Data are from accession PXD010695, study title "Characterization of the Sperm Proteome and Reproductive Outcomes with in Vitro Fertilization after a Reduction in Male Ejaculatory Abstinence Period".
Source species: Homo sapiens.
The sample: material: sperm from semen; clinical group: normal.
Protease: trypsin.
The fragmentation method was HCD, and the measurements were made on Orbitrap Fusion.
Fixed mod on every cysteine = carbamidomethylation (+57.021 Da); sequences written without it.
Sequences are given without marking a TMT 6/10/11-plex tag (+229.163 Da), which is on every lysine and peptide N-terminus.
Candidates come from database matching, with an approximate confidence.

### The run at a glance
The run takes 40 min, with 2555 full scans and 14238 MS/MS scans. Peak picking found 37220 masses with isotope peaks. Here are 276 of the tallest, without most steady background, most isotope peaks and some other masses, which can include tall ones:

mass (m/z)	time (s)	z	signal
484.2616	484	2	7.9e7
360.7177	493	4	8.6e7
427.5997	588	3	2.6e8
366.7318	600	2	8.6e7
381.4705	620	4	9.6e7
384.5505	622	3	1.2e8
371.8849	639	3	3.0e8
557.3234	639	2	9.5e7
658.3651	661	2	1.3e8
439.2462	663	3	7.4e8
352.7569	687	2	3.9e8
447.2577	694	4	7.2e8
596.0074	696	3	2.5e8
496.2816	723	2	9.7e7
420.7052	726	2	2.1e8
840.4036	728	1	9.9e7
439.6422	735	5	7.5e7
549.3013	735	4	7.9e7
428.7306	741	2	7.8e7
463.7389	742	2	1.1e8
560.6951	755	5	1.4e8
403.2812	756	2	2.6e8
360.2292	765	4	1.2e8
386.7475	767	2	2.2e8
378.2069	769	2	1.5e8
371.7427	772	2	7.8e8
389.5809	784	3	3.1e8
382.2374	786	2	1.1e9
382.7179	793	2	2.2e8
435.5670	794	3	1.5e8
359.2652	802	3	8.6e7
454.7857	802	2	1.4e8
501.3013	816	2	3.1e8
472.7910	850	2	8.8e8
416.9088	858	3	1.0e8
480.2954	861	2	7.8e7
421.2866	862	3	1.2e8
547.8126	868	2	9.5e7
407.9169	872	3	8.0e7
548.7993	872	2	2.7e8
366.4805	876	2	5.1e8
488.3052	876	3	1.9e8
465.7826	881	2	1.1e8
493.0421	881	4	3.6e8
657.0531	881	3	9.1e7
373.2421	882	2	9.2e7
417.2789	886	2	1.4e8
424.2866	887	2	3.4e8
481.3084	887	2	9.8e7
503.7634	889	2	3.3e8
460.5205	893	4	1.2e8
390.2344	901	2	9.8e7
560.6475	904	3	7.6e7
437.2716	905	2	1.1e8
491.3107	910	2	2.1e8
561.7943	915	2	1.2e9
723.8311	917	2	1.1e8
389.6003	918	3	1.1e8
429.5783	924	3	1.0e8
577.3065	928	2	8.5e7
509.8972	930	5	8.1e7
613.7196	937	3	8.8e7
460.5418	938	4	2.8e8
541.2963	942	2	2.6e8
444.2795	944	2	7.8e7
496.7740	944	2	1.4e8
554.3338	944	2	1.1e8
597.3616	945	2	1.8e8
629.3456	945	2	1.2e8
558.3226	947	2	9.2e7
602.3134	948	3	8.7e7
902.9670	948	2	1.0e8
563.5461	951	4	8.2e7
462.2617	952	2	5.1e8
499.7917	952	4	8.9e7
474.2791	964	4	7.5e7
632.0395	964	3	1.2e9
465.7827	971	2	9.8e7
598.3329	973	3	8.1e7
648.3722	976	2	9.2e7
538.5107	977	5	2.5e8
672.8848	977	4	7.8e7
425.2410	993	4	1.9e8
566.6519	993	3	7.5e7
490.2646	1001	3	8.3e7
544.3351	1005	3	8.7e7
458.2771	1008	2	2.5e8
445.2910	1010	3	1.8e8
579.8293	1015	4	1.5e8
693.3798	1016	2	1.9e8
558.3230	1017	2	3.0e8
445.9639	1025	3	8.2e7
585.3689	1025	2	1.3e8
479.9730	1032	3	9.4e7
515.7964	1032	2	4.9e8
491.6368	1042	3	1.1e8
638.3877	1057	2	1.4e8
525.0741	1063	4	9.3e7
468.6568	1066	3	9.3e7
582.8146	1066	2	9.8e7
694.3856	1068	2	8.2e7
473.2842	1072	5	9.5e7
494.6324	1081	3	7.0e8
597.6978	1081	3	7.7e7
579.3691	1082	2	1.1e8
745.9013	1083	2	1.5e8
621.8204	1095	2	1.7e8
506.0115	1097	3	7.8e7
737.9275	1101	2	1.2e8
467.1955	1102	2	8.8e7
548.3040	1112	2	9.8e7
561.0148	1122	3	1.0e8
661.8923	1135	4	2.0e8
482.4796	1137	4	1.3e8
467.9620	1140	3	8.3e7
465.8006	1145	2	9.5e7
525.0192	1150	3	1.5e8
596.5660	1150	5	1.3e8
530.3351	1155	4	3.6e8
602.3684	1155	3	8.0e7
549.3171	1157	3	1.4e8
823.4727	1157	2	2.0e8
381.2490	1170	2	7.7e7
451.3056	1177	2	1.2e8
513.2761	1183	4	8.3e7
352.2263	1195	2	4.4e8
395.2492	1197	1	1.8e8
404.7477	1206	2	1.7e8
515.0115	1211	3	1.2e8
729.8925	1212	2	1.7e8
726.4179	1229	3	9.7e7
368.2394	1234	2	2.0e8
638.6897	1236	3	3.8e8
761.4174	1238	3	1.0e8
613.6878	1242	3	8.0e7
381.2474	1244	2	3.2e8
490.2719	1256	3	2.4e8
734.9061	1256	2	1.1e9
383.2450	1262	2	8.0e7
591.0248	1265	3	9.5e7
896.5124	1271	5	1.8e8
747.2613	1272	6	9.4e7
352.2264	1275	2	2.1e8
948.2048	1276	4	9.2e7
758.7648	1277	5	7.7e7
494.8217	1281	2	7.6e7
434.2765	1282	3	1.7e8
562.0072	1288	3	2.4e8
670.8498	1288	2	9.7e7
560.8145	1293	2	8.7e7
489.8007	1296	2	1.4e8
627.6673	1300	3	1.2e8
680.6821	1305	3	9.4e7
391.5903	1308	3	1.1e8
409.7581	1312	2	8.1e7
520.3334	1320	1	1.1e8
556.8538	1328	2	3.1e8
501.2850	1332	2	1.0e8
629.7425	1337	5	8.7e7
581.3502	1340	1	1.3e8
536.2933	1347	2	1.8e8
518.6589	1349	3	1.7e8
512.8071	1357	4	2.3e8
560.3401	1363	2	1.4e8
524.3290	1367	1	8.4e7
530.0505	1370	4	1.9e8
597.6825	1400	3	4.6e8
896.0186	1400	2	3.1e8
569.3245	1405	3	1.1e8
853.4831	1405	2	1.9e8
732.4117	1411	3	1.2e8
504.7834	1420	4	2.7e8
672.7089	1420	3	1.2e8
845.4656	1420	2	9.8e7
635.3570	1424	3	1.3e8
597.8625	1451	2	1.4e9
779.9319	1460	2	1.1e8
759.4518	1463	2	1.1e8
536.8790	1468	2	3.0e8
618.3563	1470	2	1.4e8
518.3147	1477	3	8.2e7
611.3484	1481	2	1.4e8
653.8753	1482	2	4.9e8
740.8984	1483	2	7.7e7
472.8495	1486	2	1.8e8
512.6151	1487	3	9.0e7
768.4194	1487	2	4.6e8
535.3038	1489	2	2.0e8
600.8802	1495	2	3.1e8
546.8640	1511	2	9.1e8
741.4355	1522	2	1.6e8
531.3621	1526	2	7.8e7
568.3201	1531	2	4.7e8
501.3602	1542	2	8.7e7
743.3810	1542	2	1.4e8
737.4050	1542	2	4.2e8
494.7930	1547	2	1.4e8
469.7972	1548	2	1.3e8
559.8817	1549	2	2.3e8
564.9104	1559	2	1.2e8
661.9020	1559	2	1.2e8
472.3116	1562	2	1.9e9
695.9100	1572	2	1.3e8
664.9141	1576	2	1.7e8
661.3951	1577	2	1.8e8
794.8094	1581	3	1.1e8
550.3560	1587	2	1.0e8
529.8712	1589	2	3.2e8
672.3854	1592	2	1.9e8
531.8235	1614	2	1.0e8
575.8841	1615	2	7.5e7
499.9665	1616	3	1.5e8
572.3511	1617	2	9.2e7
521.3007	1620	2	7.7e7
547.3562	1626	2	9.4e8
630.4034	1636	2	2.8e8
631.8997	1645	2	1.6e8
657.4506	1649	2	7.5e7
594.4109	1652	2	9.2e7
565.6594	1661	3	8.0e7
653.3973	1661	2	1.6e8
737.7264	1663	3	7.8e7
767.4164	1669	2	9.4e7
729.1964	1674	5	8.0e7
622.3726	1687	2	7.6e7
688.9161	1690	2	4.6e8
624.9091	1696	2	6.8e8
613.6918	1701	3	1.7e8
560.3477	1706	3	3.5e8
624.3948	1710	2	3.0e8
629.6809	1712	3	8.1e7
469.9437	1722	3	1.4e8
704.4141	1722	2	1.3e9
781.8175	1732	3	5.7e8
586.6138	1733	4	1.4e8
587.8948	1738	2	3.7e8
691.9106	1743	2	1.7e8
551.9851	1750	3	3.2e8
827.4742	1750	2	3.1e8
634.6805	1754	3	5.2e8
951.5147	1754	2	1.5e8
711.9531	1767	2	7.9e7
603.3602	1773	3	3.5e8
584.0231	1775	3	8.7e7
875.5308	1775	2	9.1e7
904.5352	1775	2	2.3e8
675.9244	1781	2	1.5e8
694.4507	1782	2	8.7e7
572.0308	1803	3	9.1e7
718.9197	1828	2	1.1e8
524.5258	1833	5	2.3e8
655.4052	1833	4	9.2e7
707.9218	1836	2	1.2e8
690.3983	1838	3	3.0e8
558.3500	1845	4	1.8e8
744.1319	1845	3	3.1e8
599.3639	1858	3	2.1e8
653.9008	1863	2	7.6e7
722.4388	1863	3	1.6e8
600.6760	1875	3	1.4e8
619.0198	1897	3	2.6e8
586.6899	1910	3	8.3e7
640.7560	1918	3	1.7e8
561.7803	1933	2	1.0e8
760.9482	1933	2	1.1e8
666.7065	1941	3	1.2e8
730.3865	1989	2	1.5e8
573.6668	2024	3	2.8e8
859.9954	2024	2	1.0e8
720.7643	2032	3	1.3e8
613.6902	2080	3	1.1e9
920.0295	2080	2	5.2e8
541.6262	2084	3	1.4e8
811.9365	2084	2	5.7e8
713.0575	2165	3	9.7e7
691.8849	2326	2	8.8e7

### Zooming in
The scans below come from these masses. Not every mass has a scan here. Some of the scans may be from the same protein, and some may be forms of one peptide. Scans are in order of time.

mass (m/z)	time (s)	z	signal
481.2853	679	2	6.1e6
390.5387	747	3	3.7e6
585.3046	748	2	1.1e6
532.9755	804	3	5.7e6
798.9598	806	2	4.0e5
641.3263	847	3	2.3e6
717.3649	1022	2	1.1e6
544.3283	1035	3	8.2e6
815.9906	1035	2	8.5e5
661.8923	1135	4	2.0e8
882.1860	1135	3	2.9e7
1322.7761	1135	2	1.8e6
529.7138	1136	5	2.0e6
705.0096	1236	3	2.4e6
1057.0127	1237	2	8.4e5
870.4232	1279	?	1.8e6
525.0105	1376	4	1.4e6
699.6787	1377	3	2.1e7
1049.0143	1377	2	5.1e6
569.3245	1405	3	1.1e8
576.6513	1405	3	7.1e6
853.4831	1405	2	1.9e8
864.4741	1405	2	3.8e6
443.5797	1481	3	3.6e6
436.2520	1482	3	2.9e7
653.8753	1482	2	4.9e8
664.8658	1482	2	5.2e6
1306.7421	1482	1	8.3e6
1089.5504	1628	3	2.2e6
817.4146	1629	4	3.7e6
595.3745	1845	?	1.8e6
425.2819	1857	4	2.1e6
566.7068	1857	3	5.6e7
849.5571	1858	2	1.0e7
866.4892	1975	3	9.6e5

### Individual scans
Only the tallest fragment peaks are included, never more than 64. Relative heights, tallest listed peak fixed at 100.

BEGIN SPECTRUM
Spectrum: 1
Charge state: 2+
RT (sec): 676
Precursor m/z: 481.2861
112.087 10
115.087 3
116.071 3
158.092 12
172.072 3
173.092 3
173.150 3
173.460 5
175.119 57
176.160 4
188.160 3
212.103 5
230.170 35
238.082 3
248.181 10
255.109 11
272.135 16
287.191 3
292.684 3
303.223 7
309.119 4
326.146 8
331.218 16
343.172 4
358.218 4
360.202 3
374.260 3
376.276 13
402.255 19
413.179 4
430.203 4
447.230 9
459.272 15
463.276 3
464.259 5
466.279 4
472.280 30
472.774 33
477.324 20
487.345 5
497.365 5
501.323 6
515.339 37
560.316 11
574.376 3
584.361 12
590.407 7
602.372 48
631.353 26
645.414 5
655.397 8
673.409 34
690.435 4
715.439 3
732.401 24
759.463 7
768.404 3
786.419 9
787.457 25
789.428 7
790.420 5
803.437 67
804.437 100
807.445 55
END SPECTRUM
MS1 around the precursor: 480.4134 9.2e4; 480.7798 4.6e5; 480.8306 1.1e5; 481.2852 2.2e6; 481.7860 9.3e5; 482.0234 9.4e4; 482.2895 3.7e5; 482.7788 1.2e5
Peaks accounted for: y1 175.119; y3 360.202; y4 447.230; y5 560.316; y6 631.353; b1 331.218; b2 402.255; b3 515.339; b4 602.372; b5 673.409; b6 787.457; y1-17 158.092; y2-17 272.135; y3-17 343.172; y4-17 430.203; b4-18 584.361; b5-18 655.397; a1 303.223; a2 374.260; a3 487.345; a4 574.376; a5 645.414; precursor-18(2+) 472.280; precursor-17(2+) 472.774; Imm-R-17 112.087; intact tag 230.170
Best hit: TALSANR, confident

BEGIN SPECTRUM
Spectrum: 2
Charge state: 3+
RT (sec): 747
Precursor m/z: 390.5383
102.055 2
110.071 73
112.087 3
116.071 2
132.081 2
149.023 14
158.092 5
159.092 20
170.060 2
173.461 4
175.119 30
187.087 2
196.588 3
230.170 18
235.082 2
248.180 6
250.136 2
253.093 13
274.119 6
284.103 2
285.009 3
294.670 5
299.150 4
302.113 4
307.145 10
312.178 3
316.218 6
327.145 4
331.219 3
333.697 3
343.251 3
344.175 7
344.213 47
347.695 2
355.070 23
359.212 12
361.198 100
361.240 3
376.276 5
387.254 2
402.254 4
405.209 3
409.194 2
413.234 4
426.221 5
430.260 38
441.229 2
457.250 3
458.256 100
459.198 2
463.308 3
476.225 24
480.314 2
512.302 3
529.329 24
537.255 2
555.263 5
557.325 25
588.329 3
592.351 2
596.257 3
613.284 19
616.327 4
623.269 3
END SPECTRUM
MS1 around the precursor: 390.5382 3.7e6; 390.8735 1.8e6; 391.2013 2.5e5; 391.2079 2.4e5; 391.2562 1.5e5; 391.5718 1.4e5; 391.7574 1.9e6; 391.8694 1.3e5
Peaks accounted for: y1 175.119; y2 361.198; y3 476.225; y4 613.284; y4(2+) 307.145; b1 344.213; b2 458.256; b3 557.325; b4(2+) 347.695; b5(2+) 405.209; y1-17 158.092; y2-17 344.175; y3-17 459.198; y4-17 596.257; b2-17 441.229; a1 316.218; a2 430.260; a3 529.329; HD internal 253.093; DW-28 internal 274.119; DW internal 302.113; Imm-H 110.071; Imm-R-17 112.087; Imm-W 159.092; intact tag 230.170
Best hit: NNVHDWR, confident

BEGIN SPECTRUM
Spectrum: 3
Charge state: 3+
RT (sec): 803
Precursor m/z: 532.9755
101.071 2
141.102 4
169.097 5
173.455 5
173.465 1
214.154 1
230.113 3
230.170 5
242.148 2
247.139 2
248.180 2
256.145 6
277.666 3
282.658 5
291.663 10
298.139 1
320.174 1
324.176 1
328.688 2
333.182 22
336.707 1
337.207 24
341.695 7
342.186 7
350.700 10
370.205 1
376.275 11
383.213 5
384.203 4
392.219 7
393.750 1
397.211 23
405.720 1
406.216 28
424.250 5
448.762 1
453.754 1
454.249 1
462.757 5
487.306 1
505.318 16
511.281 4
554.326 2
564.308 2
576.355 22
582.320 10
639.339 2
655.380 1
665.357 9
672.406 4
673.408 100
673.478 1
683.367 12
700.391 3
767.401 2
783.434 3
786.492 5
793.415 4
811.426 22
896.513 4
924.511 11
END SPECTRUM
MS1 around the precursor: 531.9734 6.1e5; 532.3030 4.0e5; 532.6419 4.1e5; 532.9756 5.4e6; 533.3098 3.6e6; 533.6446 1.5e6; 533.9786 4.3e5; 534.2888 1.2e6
Peaks accounted for: y1 376.275; y2 505.318; y3 576.355; y4 673.408; y4(2+) 337.207; y5 786.492; y5(2+) 393.750; b2 424.250; b3 511.281; b3(2+) 256.145; b4 582.320; b4(2+) 291.663; b5 683.367; b5(2+) 342.186; b6 811.426; b6(2+) 406.216; b7 924.511; b7(2+) 462.757; y2-18 487.306; b3-18(2+) 247.139; b4-18 564.308; b4-18(2+) 282.658; b5-18 665.357; b5-18(2+) 333.182; b6-18 793.415; b6-18(2+) 397.211; b7-18(2+) 453.754; b7-17(2+) 454.249; a4 554.326; a6 783.434; a7 896.513; PA-28 internal 141.102; PA internal 169.097; QL-28 internal 214.154; TQ internal 230.113; QL internal 242.148; PAE internal 298.139; Imm-Q 101.071; intact tag 230.170
Best hit: GHSATQLPAEK, confident

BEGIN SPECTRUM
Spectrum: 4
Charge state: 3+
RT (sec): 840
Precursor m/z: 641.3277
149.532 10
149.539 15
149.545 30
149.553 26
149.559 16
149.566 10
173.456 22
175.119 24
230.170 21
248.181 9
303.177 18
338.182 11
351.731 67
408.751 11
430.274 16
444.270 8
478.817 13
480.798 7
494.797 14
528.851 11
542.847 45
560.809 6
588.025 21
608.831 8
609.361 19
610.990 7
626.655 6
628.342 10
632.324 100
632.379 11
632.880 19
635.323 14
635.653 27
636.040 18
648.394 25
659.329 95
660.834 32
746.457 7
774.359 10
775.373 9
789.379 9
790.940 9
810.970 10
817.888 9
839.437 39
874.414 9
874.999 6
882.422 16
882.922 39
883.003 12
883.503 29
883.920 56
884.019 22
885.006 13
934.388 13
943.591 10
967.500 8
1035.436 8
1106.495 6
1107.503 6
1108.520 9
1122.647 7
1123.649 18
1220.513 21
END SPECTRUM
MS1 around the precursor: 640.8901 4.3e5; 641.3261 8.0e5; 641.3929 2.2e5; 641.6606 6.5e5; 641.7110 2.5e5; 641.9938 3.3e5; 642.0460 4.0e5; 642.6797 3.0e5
Peaks accounted for: y1 175.119; y6 659.329; y7 774.359; y8 934.388; y9 1035.436; y11 1220.513; b2(2+) 351.731; b3(2+) 408.751; b4(2+) 444.270; b5(2+) 494.797; b7(2+) 632.324; b8(2+) 660.834; b10(2+) 789.379; b11(2+) 817.888; precursor-18(3+) 635.323; precursor-17(3+) 635.653; intact tag 230.170
Best hit: KDNATCDGPCGLR, confident

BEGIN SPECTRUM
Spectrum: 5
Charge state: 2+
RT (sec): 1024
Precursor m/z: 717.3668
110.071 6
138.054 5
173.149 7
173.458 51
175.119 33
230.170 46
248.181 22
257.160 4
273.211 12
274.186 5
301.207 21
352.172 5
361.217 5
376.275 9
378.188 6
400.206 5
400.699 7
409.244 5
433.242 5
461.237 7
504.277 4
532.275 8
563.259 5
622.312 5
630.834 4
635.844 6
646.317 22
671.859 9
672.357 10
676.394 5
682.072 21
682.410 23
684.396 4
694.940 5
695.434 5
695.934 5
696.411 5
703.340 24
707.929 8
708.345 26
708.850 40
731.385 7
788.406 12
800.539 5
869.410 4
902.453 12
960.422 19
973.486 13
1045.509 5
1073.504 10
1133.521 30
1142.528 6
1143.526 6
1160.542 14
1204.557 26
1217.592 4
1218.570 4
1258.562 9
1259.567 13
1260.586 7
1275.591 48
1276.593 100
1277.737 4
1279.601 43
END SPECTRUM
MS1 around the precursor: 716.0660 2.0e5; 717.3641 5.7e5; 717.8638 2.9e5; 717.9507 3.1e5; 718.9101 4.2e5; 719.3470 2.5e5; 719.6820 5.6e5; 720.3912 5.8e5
Peaks accounted for: y1 175.119; y2 274.186; y3 361.217; y6 731.385; y7 788.406; y8 902.453; y9 973.486; y10 1133.521; b1 301.207; b2 461.237; b3 532.275; b4 646.317; b5 703.340; b7 960.422; b8 1073.504; b9 1160.542; y2-17 257.160; b9-18 1142.528; a1 273.211; a2 433.242; a3 504.277; a8 1045.509; precursor-17(2+) 708.850; intact tag 230.170; b9-18 iso1 1143.526
Best hit: ACANGPCLSVR, confident

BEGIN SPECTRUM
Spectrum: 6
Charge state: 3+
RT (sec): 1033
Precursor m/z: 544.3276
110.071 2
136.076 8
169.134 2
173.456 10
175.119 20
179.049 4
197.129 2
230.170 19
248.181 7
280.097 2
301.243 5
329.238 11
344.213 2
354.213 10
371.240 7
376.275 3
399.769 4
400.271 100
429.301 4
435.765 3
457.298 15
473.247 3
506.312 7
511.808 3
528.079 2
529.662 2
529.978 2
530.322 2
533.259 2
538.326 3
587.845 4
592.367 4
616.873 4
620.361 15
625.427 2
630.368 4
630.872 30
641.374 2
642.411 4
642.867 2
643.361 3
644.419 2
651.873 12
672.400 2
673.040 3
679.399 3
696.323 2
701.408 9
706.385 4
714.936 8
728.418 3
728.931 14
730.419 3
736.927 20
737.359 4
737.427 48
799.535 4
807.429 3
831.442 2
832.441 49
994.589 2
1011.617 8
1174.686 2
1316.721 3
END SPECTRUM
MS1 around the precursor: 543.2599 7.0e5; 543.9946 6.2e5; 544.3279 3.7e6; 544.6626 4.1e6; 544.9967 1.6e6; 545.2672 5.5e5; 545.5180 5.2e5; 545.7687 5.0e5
Peaks accounted for: y1 175.119; y3 371.240; y5 799.535; y5(2+) 400.271; y7 1011.617; y7(2+) 506.312; y8 1174.686; y8(2+) 587.845; y9(2+) 651.873; b1 329.238; b2 457.298; b3 620.361; b5 832.441; b7(2+) 630.872; b8(2+) 679.399; b9(2+) 728.931; y3-17 354.213; y7-17 994.589; y9-18(2+) 642.867; y9-17(2+) 643.361; a1 301.243; a2 429.301; a3 592.367; precursor-18(3+) 538.326; PV-28 internal 169.134; PV internal 197.129; AKPV internal 625.427; Imm-Y 136.076; intact tag 230.170
Best hit: VQYPDAKPVR, confident

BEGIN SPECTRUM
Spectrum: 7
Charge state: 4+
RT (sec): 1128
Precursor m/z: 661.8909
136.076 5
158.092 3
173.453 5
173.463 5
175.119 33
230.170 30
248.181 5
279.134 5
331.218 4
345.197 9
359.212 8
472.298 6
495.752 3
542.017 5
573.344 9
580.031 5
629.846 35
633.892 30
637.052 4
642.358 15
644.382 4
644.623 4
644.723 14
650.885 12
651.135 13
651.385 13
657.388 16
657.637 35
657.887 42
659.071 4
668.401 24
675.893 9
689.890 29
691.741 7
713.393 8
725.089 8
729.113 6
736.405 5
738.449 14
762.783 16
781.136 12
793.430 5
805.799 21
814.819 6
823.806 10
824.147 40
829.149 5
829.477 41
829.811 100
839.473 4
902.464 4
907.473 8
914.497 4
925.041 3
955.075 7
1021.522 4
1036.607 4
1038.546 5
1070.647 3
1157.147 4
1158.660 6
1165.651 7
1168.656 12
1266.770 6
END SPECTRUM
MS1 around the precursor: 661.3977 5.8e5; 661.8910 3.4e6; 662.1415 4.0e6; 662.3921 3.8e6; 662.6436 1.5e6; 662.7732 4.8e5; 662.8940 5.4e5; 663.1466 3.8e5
Peaks accounted for: y1 175.119; y5 642.358; y6 713.393; y7 1070.647; y9 1266.770; y9(2+) 633.892; y10(3+) 542.017; y11(3+) 580.031; y13(2+) 955.075; y13(3+) 637.052; y14(2+) 1036.607; y15(3+) 725.089; y16(3+) 762.783; b1 359.212; b2 472.298; b3 573.344; b4 736.405; b5 793.430; b6 907.473; b7 1021.522; b8(2+) 689.890; b11(3+) 644.723; b12(3+) 668.401; b14(3+) 738.449; b15(3+) 781.136; b16(3+) 824.147; y1-17 158.092; a1 331.218; precursor-18(4+) 657.388; precursor-17(4+) 657.637; Imm-Y 136.076; intact tag 230.170; precursor-17(4+) iso1 657.887
Best hit: EITYGNNKPVKAPLQER, confident

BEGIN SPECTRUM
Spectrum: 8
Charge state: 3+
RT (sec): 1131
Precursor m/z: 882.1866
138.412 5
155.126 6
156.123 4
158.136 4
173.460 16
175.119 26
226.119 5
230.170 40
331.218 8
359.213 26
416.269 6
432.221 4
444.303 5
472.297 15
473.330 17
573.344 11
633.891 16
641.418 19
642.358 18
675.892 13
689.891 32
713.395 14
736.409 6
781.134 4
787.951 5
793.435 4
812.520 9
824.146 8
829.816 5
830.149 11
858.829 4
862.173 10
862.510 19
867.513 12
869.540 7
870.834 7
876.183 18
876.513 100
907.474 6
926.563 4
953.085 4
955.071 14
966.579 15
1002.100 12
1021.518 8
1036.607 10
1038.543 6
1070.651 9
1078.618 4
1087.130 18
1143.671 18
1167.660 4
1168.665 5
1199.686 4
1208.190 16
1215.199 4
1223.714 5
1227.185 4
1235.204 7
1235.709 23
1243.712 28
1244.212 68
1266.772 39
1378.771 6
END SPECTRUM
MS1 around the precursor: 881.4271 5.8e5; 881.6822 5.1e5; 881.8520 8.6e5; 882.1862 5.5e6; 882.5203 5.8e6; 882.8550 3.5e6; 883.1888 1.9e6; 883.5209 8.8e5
The same neutral mass as scan 7, in a different charge state and at about the same time. The peaks in common include scan 7's y1, y5, y6, y7, y9, y9(2+), y13(2+) and y14(2+).
Peaks accounted for: y1 175.119; y3 432.221; y5 642.358; y6 713.395; y7 1070.651; y9 1266.772; y9(2+) 633.891; y10(2+) 812.520; y11(2+) 869.540; y12(2+) 926.563; y13(2+) 955.071; y14(2+) 1036.607; y15(2+) 1087.130; y16(2+) 1143.671; b1 359.213; b2 472.297; b3 573.344; b4 736.409; b5 793.435; b6 907.474; b7 1021.518; b8 1378.771; b8(2+) 689.891; b10(2+) 787.951; b11(2+) 966.579; b12(2+) 1002.100; b16(2+) 1235.709; y15-17(2+) 1078.618; a1 331.218; a2 444.303; precursor-18(3+) 876.183; precursor-17(3+) 876.513; intact tag 230.170
Best hit: EITYGNNKPVKAPLQER, confident

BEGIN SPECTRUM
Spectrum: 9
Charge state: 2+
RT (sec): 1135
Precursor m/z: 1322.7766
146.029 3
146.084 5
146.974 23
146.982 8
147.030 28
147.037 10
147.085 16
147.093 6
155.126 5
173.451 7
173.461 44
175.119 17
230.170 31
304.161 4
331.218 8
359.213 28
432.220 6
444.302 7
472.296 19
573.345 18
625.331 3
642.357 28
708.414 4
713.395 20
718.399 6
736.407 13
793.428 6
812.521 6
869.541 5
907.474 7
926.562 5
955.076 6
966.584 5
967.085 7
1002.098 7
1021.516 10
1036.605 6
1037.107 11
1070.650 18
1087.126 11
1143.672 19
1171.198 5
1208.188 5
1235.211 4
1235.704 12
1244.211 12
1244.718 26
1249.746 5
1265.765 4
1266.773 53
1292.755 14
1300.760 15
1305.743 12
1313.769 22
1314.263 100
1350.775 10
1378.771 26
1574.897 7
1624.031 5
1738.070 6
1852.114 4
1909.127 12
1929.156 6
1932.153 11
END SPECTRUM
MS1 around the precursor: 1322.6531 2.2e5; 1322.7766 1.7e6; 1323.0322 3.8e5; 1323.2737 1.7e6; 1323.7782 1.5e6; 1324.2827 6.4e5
The same neutral mass as scan 8, in a different charge state and at about the same time. The peaks in common include scan 8's y9, y10(2+), y11(2+), y12(2+), y13(2+), y14(2+), y15(2+) and y16(2+).
Peaks accounted for: y1 175.119; y2 304.161; y3 432.220; y5 642.357; y6 713.395; y7 1070.650; y9 1266.773; y10 1624.031; y10(2+) 812.521; y11 1738.070; y11(2+) 869.541; y12 1852.114; y12(2+) 926.562; y13 1909.127; y13(2+) 955.076; y14(2+) 1036.605; y15(2+) 1087.126; y16(2+) 1143.672; b1 359.213; b2 472.296; b3 573.345; b4 736.407; b5 793.428; b6 907.474; b7 1021.516; b8 1378.771; b10 1574.897; b11 1932.153; b11(2+) 966.584; b12(2+) 1002.098; b15(2+) 1171.198; y5-17 625.331; y9-17 1249.746; b4-18 718.399; a1 331.218; a2 444.302; a4 708.414; a8 1350.775; precursor-18(2+) 1313.769; precursor-17(2+) 1314.263; intact tag 230.170; b11(2+) iso1 967.085; y14(2+) iso1 1037.107
Best hit: EITYGNNKPVKAPLQER, confident

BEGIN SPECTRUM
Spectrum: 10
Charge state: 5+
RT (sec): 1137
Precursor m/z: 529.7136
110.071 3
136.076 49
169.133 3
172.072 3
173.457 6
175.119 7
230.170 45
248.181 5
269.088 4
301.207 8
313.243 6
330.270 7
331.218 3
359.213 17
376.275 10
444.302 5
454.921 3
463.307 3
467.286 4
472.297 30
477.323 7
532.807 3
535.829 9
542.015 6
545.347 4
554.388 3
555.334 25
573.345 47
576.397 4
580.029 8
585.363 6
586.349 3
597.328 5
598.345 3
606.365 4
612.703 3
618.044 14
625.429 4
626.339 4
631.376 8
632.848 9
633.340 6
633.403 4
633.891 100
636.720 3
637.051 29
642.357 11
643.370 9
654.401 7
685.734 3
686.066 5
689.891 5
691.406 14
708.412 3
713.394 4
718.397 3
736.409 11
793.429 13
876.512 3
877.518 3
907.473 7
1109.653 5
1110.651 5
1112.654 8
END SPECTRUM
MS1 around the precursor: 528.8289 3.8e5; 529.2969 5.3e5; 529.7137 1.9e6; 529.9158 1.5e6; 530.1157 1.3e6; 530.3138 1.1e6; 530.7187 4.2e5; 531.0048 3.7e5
The same neutral mass as scan 7, in a different charge state and at about the same time. Recurring here: scan 7's b8(2+), y1, y5, y6, y9(2+), y10(3+), y11(3+) and y13(3+).
Peaks accounted for: y1 175.119; y5 642.357; y6 713.394; y7(2+) 535.829; y8(2+) 585.363; y9(2+) 633.891; y10(3+) 542.015; y11(3+) 580.029; y12(3+) 618.044; y13(3+) 637.051; y14(3+) 691.406; b1 359.213; b2 472.297; b3 573.345; b4 736.409; b5 793.429; b6 907.473; b8(2+) 689.891; b3-18 555.334; b4-18 718.397; a1 331.218; a2 444.302; a3 545.347; a4 708.412; GN internal 172.072; KPV internal 554.388; NNK internal 586.349; GNNK internal 643.370; Imm-Y 136.076; intact tag 230.170
Best hit: EITYGNNKPVKAPLQER, confident

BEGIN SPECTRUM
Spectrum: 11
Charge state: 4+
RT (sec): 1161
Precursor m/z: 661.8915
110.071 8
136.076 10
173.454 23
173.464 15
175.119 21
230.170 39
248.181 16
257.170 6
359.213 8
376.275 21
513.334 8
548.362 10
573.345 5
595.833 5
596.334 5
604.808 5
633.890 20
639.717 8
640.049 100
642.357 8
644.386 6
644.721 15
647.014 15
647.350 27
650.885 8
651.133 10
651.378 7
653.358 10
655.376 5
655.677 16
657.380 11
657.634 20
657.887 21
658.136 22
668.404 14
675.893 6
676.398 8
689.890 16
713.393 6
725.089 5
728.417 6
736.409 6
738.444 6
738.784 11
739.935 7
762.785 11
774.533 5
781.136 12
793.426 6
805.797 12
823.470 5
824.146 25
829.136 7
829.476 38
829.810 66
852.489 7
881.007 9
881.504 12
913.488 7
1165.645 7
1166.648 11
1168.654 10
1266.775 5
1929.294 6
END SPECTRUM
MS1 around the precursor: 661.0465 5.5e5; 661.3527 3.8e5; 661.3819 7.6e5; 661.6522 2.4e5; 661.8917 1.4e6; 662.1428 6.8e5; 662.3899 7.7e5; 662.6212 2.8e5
The same neutral mass as scan 8, at another charge and at about the same time. The peaks in common include that scan's b4, b5, b8(2+), y1, y5, y6, y9 and y9(2+).
Peaks accounted for: y1 175.119; y5 642.357; y6 713.393; y9 1266.775; y9(2+) 633.890; y15(3+) 725.089; y16(3+) 762.785; b1 359.213; b3 573.345; b4 736.409; b5 793.426; b8(2+) 689.890; b11(3+) 644.721; b12(3+) 668.404; b14(3+) 738.444; b15(3+) 781.136; b16(3+) 824.146; precursor-17(4+) 657.634; Imm-Y 136.076; intact tag 230.170; precursor-17(4+) iso1 657.887; precursor-17(4+) iso2 658.136; b14(3+) iso1 738.784
Best hit: EITYGNNKPVKAPLQER, confident

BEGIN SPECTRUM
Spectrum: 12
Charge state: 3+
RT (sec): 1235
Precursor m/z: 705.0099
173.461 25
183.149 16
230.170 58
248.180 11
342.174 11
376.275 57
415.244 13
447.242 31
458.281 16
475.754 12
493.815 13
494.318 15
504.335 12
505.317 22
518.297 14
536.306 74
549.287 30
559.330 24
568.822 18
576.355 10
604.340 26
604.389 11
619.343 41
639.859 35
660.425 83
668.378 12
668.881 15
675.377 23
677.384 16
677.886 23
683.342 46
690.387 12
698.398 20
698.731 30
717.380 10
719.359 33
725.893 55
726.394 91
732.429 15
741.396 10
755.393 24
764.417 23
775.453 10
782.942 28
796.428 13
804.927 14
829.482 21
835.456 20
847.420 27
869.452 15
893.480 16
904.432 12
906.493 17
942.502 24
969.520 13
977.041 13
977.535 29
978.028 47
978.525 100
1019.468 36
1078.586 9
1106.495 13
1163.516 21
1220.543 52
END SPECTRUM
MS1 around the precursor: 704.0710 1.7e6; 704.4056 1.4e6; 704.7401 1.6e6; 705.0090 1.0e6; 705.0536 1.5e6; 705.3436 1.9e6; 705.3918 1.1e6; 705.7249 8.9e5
Peaks accounted for: y1 376.275; y2 536.306; y3 683.342; y3(2+) 342.174; y4 796.428; y5 893.480; y5(2+) 447.242; y6(2+) 475.754; b2 458.281; b3 559.330; b4 719.359; b5 847.420; b6 904.432; b7 1019.468; b8 1106.495; b9 1163.516; b10 1220.543; y2-18 518.297; y3-64 619.343; y4-64 732.429; y5-64 829.482; y5-64(2+) 415.244; intact tag 230.170
Best hit: IDTCQGDSGGPLM[+15.9949]CK, confident

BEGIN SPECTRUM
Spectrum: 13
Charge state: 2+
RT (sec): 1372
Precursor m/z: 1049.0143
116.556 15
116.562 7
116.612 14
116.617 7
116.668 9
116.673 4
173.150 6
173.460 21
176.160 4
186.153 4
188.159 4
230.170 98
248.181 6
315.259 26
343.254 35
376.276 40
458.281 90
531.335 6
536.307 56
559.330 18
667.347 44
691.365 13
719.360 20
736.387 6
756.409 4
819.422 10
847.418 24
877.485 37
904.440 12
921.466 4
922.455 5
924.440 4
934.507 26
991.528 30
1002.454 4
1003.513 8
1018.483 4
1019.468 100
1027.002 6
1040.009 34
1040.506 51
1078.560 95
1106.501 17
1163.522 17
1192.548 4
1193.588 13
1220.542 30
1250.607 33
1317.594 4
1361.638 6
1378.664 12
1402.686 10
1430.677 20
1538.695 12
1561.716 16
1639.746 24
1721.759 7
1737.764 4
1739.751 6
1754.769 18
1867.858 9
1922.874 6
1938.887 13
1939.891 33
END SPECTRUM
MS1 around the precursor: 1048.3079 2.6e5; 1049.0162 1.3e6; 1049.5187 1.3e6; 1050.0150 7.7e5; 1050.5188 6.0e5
Relative to scan 12, this peptide measures about 15.99 Da lighter. Shared peaks include that scan's b5, b6, b7, b8, b9, b10, y1 and y2. Shifted by that mass: that scan's y3 to 667.347, y5 to 877.485.
Peaks accounted for: y1 376.276; y2 536.307; y3 667.347; y5 877.485; y6 934.507; y7 991.528; y8 1078.560; y9 1193.588; y10 1250.607; y11 1378.664; y12 1538.695; y13 1639.746; y14 1754.769; b1 343.254; b2 458.281; b3 559.330; b4 719.360; b5 847.418; b6 904.440; b7 1019.468; b8 1106.501; b9 1163.522; b10 1220.542; b11 1317.594; b12 1430.677; b13 1561.716; b14 1721.759; y11-17 1361.638; a1 315.259; a3 531.335; a4 691.365; a5 819.422; a10 1192.548; a12 1402.686; precursor-18(2+) 1040.009; precursor-17(2+) 1040.506; intact tag 230.170
Best hit: IDTCQGDSGGPLMCK, confident

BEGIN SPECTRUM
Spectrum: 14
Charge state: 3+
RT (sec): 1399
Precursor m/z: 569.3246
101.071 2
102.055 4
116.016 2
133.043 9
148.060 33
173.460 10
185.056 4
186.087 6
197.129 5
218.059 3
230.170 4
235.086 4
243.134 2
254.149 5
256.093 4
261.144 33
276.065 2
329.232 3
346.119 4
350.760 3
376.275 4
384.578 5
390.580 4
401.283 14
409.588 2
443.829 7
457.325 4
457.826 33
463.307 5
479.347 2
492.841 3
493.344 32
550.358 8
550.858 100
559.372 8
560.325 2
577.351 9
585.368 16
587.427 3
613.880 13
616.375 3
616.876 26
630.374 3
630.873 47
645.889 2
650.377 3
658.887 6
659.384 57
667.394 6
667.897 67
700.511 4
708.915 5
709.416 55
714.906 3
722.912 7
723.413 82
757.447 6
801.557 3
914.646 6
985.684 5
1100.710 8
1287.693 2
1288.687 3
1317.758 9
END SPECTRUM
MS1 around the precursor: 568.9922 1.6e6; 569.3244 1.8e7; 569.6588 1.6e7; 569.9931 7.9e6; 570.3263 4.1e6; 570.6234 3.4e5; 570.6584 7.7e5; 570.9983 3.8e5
Peaks accounted for: y1 148.060; y2 261.144; b1 587.427; b2 700.511; b2(2+) 350.760; b3 801.557; b3(2+) 401.283; b4 914.646; b4(2+) 457.826; b5 985.684; b5(2+) 493.344; b6 1100.710; b6(2+) 550.858; b7(2+) 630.873; b8 1317.758; b8(2+) 659.384; b9(2+) 723.413; y2-18 243.134; b8-18(2+) 650.377; b9-17(2+) 714.906; GQ internal 186.087; CG internal 218.059; DC internal 276.065; CGQ internal 346.119; Imm-Q 101.071; Imm-E 102.055; Imm-C(cam) 133.043; intact tag 230.170
Best hit: KITIADCGQLE, confident

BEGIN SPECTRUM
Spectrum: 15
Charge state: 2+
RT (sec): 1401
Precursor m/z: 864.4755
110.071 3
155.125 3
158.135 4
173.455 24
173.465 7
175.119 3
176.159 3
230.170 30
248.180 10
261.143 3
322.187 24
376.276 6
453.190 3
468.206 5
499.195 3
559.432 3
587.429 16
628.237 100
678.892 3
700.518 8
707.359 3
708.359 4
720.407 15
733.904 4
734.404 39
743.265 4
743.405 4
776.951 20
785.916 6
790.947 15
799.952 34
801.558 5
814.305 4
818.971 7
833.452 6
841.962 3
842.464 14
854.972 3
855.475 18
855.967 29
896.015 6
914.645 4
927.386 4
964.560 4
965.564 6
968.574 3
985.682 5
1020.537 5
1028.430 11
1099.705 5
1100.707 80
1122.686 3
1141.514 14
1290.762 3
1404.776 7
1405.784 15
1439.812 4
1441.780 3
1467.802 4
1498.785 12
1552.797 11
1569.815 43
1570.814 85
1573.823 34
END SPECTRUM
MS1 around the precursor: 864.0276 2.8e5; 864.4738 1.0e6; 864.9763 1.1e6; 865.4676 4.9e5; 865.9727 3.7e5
Peaks accounted for: no assignments
Best hit: unknown

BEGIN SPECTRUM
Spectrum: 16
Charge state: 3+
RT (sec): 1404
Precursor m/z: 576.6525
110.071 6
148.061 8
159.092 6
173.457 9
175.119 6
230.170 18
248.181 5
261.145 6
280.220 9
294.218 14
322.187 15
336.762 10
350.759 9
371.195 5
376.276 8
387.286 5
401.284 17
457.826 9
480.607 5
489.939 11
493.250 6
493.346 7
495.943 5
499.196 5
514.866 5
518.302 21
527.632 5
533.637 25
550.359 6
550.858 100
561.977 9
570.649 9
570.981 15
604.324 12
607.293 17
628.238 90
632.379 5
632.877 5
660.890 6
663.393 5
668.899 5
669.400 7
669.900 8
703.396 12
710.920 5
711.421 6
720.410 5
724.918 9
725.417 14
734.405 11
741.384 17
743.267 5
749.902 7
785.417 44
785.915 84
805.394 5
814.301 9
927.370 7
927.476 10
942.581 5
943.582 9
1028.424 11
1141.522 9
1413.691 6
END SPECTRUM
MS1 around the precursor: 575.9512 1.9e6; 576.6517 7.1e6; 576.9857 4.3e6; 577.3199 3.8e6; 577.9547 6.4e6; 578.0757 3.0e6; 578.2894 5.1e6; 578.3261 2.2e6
Peaks accounted for: no assignments
Best hit: none found

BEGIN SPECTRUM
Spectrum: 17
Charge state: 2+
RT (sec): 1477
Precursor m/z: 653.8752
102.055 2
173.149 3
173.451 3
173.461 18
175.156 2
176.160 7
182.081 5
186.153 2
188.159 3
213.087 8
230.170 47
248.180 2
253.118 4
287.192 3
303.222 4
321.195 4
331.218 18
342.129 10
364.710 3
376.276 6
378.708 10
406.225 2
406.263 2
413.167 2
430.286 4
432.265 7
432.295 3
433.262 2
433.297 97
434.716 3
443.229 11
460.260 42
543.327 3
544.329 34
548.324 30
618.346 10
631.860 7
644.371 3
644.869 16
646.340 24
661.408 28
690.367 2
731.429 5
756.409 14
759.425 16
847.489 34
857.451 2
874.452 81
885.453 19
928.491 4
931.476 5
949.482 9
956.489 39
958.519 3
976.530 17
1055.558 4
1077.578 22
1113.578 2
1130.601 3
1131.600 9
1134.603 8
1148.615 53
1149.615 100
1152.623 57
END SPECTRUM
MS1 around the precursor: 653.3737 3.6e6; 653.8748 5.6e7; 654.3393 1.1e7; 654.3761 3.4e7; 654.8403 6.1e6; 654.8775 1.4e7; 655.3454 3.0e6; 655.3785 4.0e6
Peaks accounted for: y1 376.276; y2 433.297; y3 548.324; y4 661.408; y5 847.489; y6 976.530; b1 331.218; b2 460.260; b3 646.340; b4 759.425; b5 874.452; b6 931.476; y6-18 958.519; a1 303.222; a2 432.265; a3 618.346; a4 731.429; precursor-18(2+) 644.869; Imm-E 102.055; intact tag 230.170
Best hit: TEWLDGK, confident

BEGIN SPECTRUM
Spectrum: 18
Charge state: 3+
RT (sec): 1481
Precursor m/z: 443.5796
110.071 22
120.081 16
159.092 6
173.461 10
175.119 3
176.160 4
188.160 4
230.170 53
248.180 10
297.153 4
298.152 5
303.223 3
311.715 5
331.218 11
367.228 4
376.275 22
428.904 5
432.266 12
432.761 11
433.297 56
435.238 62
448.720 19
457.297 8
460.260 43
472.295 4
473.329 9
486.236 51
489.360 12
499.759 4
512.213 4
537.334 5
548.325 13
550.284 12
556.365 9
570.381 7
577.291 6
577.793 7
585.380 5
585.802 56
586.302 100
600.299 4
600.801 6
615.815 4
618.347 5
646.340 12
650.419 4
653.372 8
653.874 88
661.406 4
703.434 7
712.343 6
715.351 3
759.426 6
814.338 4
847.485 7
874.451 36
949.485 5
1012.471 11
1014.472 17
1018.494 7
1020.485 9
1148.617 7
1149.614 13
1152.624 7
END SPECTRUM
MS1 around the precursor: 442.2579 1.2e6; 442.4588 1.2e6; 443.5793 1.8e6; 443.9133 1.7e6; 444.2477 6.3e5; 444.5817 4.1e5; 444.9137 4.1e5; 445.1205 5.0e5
Relative to scan 17, the neutral mass is about 21.98 Da heavier. The peaks in common include that scan's b1, b2, b3, b4, y1 and y2.
Peaks accounted for: y1 376.275; y2 433.297; y5(2+) 435.238; y6(2+) 499.759; b1 331.218; b2 460.260; b3 646.340; b4 759.426; a1 303.223; a2 432.266; a3 618.347; Imm-W 159.092; intact tag 230.170
Best hit: TEWLDGK and a sodium ion in place of a proton (+21.982 Da), position not fixed by the fragments, probable

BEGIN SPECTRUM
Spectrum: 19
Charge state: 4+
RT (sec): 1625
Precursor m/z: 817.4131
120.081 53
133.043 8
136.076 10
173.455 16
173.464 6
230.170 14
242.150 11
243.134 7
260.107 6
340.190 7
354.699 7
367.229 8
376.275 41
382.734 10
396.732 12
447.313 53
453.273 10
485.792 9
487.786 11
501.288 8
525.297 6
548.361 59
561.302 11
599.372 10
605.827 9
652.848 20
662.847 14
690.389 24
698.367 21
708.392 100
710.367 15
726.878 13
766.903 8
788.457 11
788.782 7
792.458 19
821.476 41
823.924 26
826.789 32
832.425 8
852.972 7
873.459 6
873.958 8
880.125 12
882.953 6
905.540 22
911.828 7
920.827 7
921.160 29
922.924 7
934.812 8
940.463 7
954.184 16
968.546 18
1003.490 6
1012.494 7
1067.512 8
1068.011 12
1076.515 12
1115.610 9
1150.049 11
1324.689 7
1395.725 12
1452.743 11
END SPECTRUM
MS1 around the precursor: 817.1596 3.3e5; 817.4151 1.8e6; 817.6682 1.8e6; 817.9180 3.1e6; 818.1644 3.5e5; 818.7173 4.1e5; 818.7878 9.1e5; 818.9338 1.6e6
Peaks accounted for: y1 376.275; y2 447.313; y3 548.361; y4 708.392; y4(2+) 354.699; y5 821.476; y6 968.546; y7 1115.610; b1 367.229; b3 525.297; b5(2+) 340.190; b6 792.458; b6(2+) 396.732; b7 905.540; b7(2+) 453.273; b10(2+) 605.827; b11 1324.689; b11(2+) 662.847; b12 1395.725; b12(2+) 698.367; b13 1452.743; b13(2+) 726.878; b15(2+) 832.425; b16(2+) 882.953; b17(2+) 940.463; b19(2+) 1012.494; b20(2+) 1076.515; b21(2+) 1150.049; b8-18(2+) 487.786; b9-18(2+) 561.302; b19-18(2+) 1003.490; b20-18(2+) 1067.512; b20-17(2+) 1068.011; Imm-F 120.081; Imm-C(cam) 133.043; intact tag 230.170
Best hit: HTGPGILSM[+15.9949]ANAGPNTN[+0.9840]GSQFFICTAK, confident

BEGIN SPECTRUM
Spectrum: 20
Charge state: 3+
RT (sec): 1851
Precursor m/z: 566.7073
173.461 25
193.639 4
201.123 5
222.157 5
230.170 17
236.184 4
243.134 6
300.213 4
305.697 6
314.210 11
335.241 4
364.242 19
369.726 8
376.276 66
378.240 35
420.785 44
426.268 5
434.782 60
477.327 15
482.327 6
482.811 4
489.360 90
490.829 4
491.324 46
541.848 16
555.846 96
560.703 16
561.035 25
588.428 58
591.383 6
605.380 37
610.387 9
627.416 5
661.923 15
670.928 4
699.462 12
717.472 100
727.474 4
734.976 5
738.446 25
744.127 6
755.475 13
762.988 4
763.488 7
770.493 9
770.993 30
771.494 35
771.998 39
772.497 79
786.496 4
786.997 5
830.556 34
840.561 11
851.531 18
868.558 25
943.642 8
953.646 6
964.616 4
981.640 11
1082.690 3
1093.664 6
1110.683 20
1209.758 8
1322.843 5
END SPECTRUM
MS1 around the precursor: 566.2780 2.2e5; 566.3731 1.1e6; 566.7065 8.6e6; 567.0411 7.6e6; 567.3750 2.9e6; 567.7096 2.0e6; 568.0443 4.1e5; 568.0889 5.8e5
Peaks accounted for: y1 376.276; y2 489.360; y3 588.428; y4 717.472; y5 830.556; y6 943.642; b1(2+) 193.639; b3 627.416; b3(2+) 314.210; b4 755.475; b4(2+) 378.240; b5 868.558; b5(2+) 434.782; b6 981.640; b6(2+) 491.324; b7 1110.683; b7(2+) 555.846; b8 1209.758; b8(2+) 605.380; b9 1322.843; b9(2+) 661.923; y4-18 699.462; b2-17 482.327; b3-17 610.387; b3-17(2+) 305.697; b4-17 738.446; b4-17(2+) 369.726; b5-17 851.531; b5-17(2+) 426.268; b6-17 964.616; b6-17(2+) 482.811; b7-17 1093.664; a4 727.474; a5 840.561; a6 953.646; a7 1082.690; precursor-18(3+) 560.703; precursor-17(3+) 561.035; IE internal 243.134; intact tag 230.170
Best hit: RLQQLIEVLK, confident

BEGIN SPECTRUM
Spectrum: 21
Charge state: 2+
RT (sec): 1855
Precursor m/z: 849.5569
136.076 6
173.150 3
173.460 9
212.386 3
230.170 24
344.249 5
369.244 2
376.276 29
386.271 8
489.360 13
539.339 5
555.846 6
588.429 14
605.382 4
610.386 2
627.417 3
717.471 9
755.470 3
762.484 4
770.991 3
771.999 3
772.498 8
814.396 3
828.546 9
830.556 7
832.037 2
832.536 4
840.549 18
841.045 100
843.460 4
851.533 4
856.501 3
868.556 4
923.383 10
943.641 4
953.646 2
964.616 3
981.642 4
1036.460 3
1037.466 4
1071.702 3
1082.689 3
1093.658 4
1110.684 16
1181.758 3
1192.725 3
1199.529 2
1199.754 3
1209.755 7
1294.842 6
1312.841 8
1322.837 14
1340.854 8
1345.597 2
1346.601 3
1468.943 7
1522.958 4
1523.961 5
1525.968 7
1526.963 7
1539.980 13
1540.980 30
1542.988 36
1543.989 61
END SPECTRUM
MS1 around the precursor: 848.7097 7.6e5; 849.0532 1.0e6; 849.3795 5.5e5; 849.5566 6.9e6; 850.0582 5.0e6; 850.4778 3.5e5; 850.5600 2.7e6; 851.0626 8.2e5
Same neutral mass as scan 20, in a different charge state and at about the same time. Shared peaks include scan 20's b8(2+), b9, y1, y2, y3, y4, y5 and y6.
Peaks accounted for: y1 376.276; y2 489.360; y3 588.429; y4 717.471; y5 830.556; y6 943.641; y7 1071.702; y8 1199.754; y9 1312.841; b1 386.271; b3 627.417; b4 755.470; b5 868.556; b6 981.642; b7 1110.684; b7(2+) 555.846; b8 1209.755; b8(2+) 605.382; b9 1322.837; y9-18 1294.842; b3-17 610.386; b5-17 851.533; b6-17 964.616; b7-17 1093.658; b8-17 1192.725; a6 953.646; a7 1082.689; a8 1181.758; precursor-18(2+) 840.549; precursor-17(2+) 841.045; intact tag 230.170
Best hit: RLQQLIEVLK, confident

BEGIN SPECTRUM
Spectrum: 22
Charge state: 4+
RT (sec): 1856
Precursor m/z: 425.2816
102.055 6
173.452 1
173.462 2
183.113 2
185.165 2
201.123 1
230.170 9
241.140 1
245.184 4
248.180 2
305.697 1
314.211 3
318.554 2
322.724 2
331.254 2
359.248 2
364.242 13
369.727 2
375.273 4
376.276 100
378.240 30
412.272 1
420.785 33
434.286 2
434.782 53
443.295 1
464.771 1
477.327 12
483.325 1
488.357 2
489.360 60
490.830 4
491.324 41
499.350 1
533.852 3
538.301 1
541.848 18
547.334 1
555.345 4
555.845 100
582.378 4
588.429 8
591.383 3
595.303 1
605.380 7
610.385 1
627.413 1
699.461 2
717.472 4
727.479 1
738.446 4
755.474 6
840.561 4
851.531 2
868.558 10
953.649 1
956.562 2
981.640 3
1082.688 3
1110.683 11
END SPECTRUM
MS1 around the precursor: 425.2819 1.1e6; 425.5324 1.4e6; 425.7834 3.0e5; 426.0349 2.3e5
The same neutral mass as scan 21, at another charge and at about the same time. Shared peaks include scan 21's b6, b7, b7(2+), b8(2+), y1, y2, y3 and y4.
Peaks accounted for: y1 376.276; y2 489.360; y2(2+) 245.184; y3 588.429; y4 717.472; b2 499.350; b3 627.413; b3(2+) 314.211; b4 755.474; b4(2+) 378.240; b5 868.558; b5(2+) 434.782; b6 981.640; b6(2+) 491.324; b7 1110.683; b7(2+) 555.845; b8(2+) 605.380; y1-17 359.248; y4-18 699.461; y8-18(2+) 591.383; b3-17 610.385; b3-17(2+) 305.697; b4-17 738.446; b4-17(2+) 369.727; b5-17 851.531; b7-17(2+) 547.334; a4 727.479; a5 840.561; a6 953.649; a7 1082.688; Imm-E 102.055; intact tag 230.170
Best hit: RLQQLIEVLK, confident

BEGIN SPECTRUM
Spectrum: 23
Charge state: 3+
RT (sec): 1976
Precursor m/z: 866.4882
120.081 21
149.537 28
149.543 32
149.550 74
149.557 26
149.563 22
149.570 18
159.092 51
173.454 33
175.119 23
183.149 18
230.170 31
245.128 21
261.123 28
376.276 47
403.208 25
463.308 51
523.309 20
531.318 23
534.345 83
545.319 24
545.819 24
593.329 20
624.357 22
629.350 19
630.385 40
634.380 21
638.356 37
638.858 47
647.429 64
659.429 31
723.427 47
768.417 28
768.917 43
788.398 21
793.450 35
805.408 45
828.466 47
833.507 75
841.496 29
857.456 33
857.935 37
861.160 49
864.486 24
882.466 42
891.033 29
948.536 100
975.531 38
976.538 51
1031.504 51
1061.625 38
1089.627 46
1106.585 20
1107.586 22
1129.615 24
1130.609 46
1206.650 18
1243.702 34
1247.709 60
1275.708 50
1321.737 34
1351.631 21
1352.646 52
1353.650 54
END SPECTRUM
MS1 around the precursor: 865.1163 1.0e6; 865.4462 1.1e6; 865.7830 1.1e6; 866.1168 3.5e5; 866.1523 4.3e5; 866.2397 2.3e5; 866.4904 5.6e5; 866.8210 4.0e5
Peaks accounted for: y1 376.276; y2 463.308; y3 534.345; y4 647.429; y5 833.507; y6 948.536; y7 1061.625; y7(2+) 531.318; y9 1321.737; b8 1089.627; b8(2+) 545.319; b9 1275.708; b9(2+) 638.356; b11(2+) 768.417; b13(2+) 882.466; b9-18(2+) 629.350; a9 1247.709; PYLN[+0.9840]WI internal 788.398; Imm-W 159.092; intact tag 230.170; b8(2+) iso1 545.819; b9(2+) iso1 638.858; b11(2+) iso1 768.917
Best hit: RPGIYTATWPYLN[+0.9840]WIASK selected as M+1, probable

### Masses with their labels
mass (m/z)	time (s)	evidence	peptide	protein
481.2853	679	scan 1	TALSANR	MYO1C
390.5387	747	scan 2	NNVHDWR	ACR
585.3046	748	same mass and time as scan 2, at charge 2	NNVHDWR	ACR
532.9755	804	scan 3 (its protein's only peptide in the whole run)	GHSATQLPAEK	H1-7 (rests on one peptide)
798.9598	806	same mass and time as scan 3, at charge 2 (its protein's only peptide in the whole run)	GHSATQLPAEK	H1-7 (rests on one peptide)
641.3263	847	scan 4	KDNATCDGPCGLR	ACR
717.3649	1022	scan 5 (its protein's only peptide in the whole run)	ACANGPCLSVR	VWA5B2 (rests on one peptide)
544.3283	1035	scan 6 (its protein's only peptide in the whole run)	VQYPDAKPVR	ARIH1 (rests on one peptide)
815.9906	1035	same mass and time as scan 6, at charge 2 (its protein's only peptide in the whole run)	VQYPDAKPVR	ARIH1 (rests on one peptide)
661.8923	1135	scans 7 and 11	EITYGNNKPVKAPLQER	ACR
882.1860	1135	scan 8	EITYGNNKPVKAPLQER	ACR
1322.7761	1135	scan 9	EITYGNNKPVKAPLQER	ACR
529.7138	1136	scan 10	EITYGNNKPVKAPLQER	ACR
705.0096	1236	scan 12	IDTCQGDSGGPLM[+15.9949]CK	ACR
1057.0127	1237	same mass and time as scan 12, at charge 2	IDTCQGDSGGPLM[+15.9949]CK	ACR
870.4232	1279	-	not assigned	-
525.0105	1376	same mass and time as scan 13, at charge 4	IDTCQGDSGGPLMCK	ACR
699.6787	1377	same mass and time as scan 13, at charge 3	IDTCQGDSGGPLMCK	ACR
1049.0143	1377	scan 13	IDTCQGDSGGPLMCK	ACR
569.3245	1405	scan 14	KITIADCGQLE	PPIA
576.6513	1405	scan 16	not assigned	-
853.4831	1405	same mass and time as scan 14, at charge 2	KITIADCGQLE	PPIA
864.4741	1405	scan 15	not assigned	-
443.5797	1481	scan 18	TEWLDGK with a sodium ion in place of a proton (+21.982 Da) (unlocalised)	PPIA (or a close relative)
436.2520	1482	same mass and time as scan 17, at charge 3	TEWLDGK	PPIA (or a close relative)
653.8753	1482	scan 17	TEWLDGK	PPIA (or a close relative)
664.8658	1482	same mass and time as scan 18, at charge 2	TEWLDGK, carrying a sodium ion in place of a proton (+21.982 Da) at an undetermined site	PPIA (or a close relative)
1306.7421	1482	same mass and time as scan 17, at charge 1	TEWLDGK	PPIA (or a close relative)
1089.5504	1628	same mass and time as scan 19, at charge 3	HTGPGILSM[+15.9949]ANAGPNTN[+0.9840]GSQFFICTAK	PPIA
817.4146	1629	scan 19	HTGPGILSM[+15.9949]ANAGPNTN[+0.9840]GSQFFICTAK	PPIA
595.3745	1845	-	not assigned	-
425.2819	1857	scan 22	RLQQLIEVLK	ACR
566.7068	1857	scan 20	RLQQLIEVLK	ACR
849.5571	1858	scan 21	RLQQLIEVLK	ACR
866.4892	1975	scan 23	RPGIYTATWPYLN[+0.9840]WIASK selected as M+1	ACR

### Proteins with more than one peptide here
- Scans 2, 4, 7, 8, 9, 10, 11, 12, 13, 20, 21, 22 and 23: 6 peptides of Acrosin (ACR, P10323). These scans cover residues 20-32, 94-100, 107-123, 233-247, 271-288 and 387-396 of its 421 residues.
- Scans 14, 17, 18 and 19: 3 peptides of Peptidyl-prolyl cis-trans isomerase A (PPIA, P62937). These scans cover residues 92-125 and 155-165 of its 165 residues. 1 of the peptides could also come from a close relative.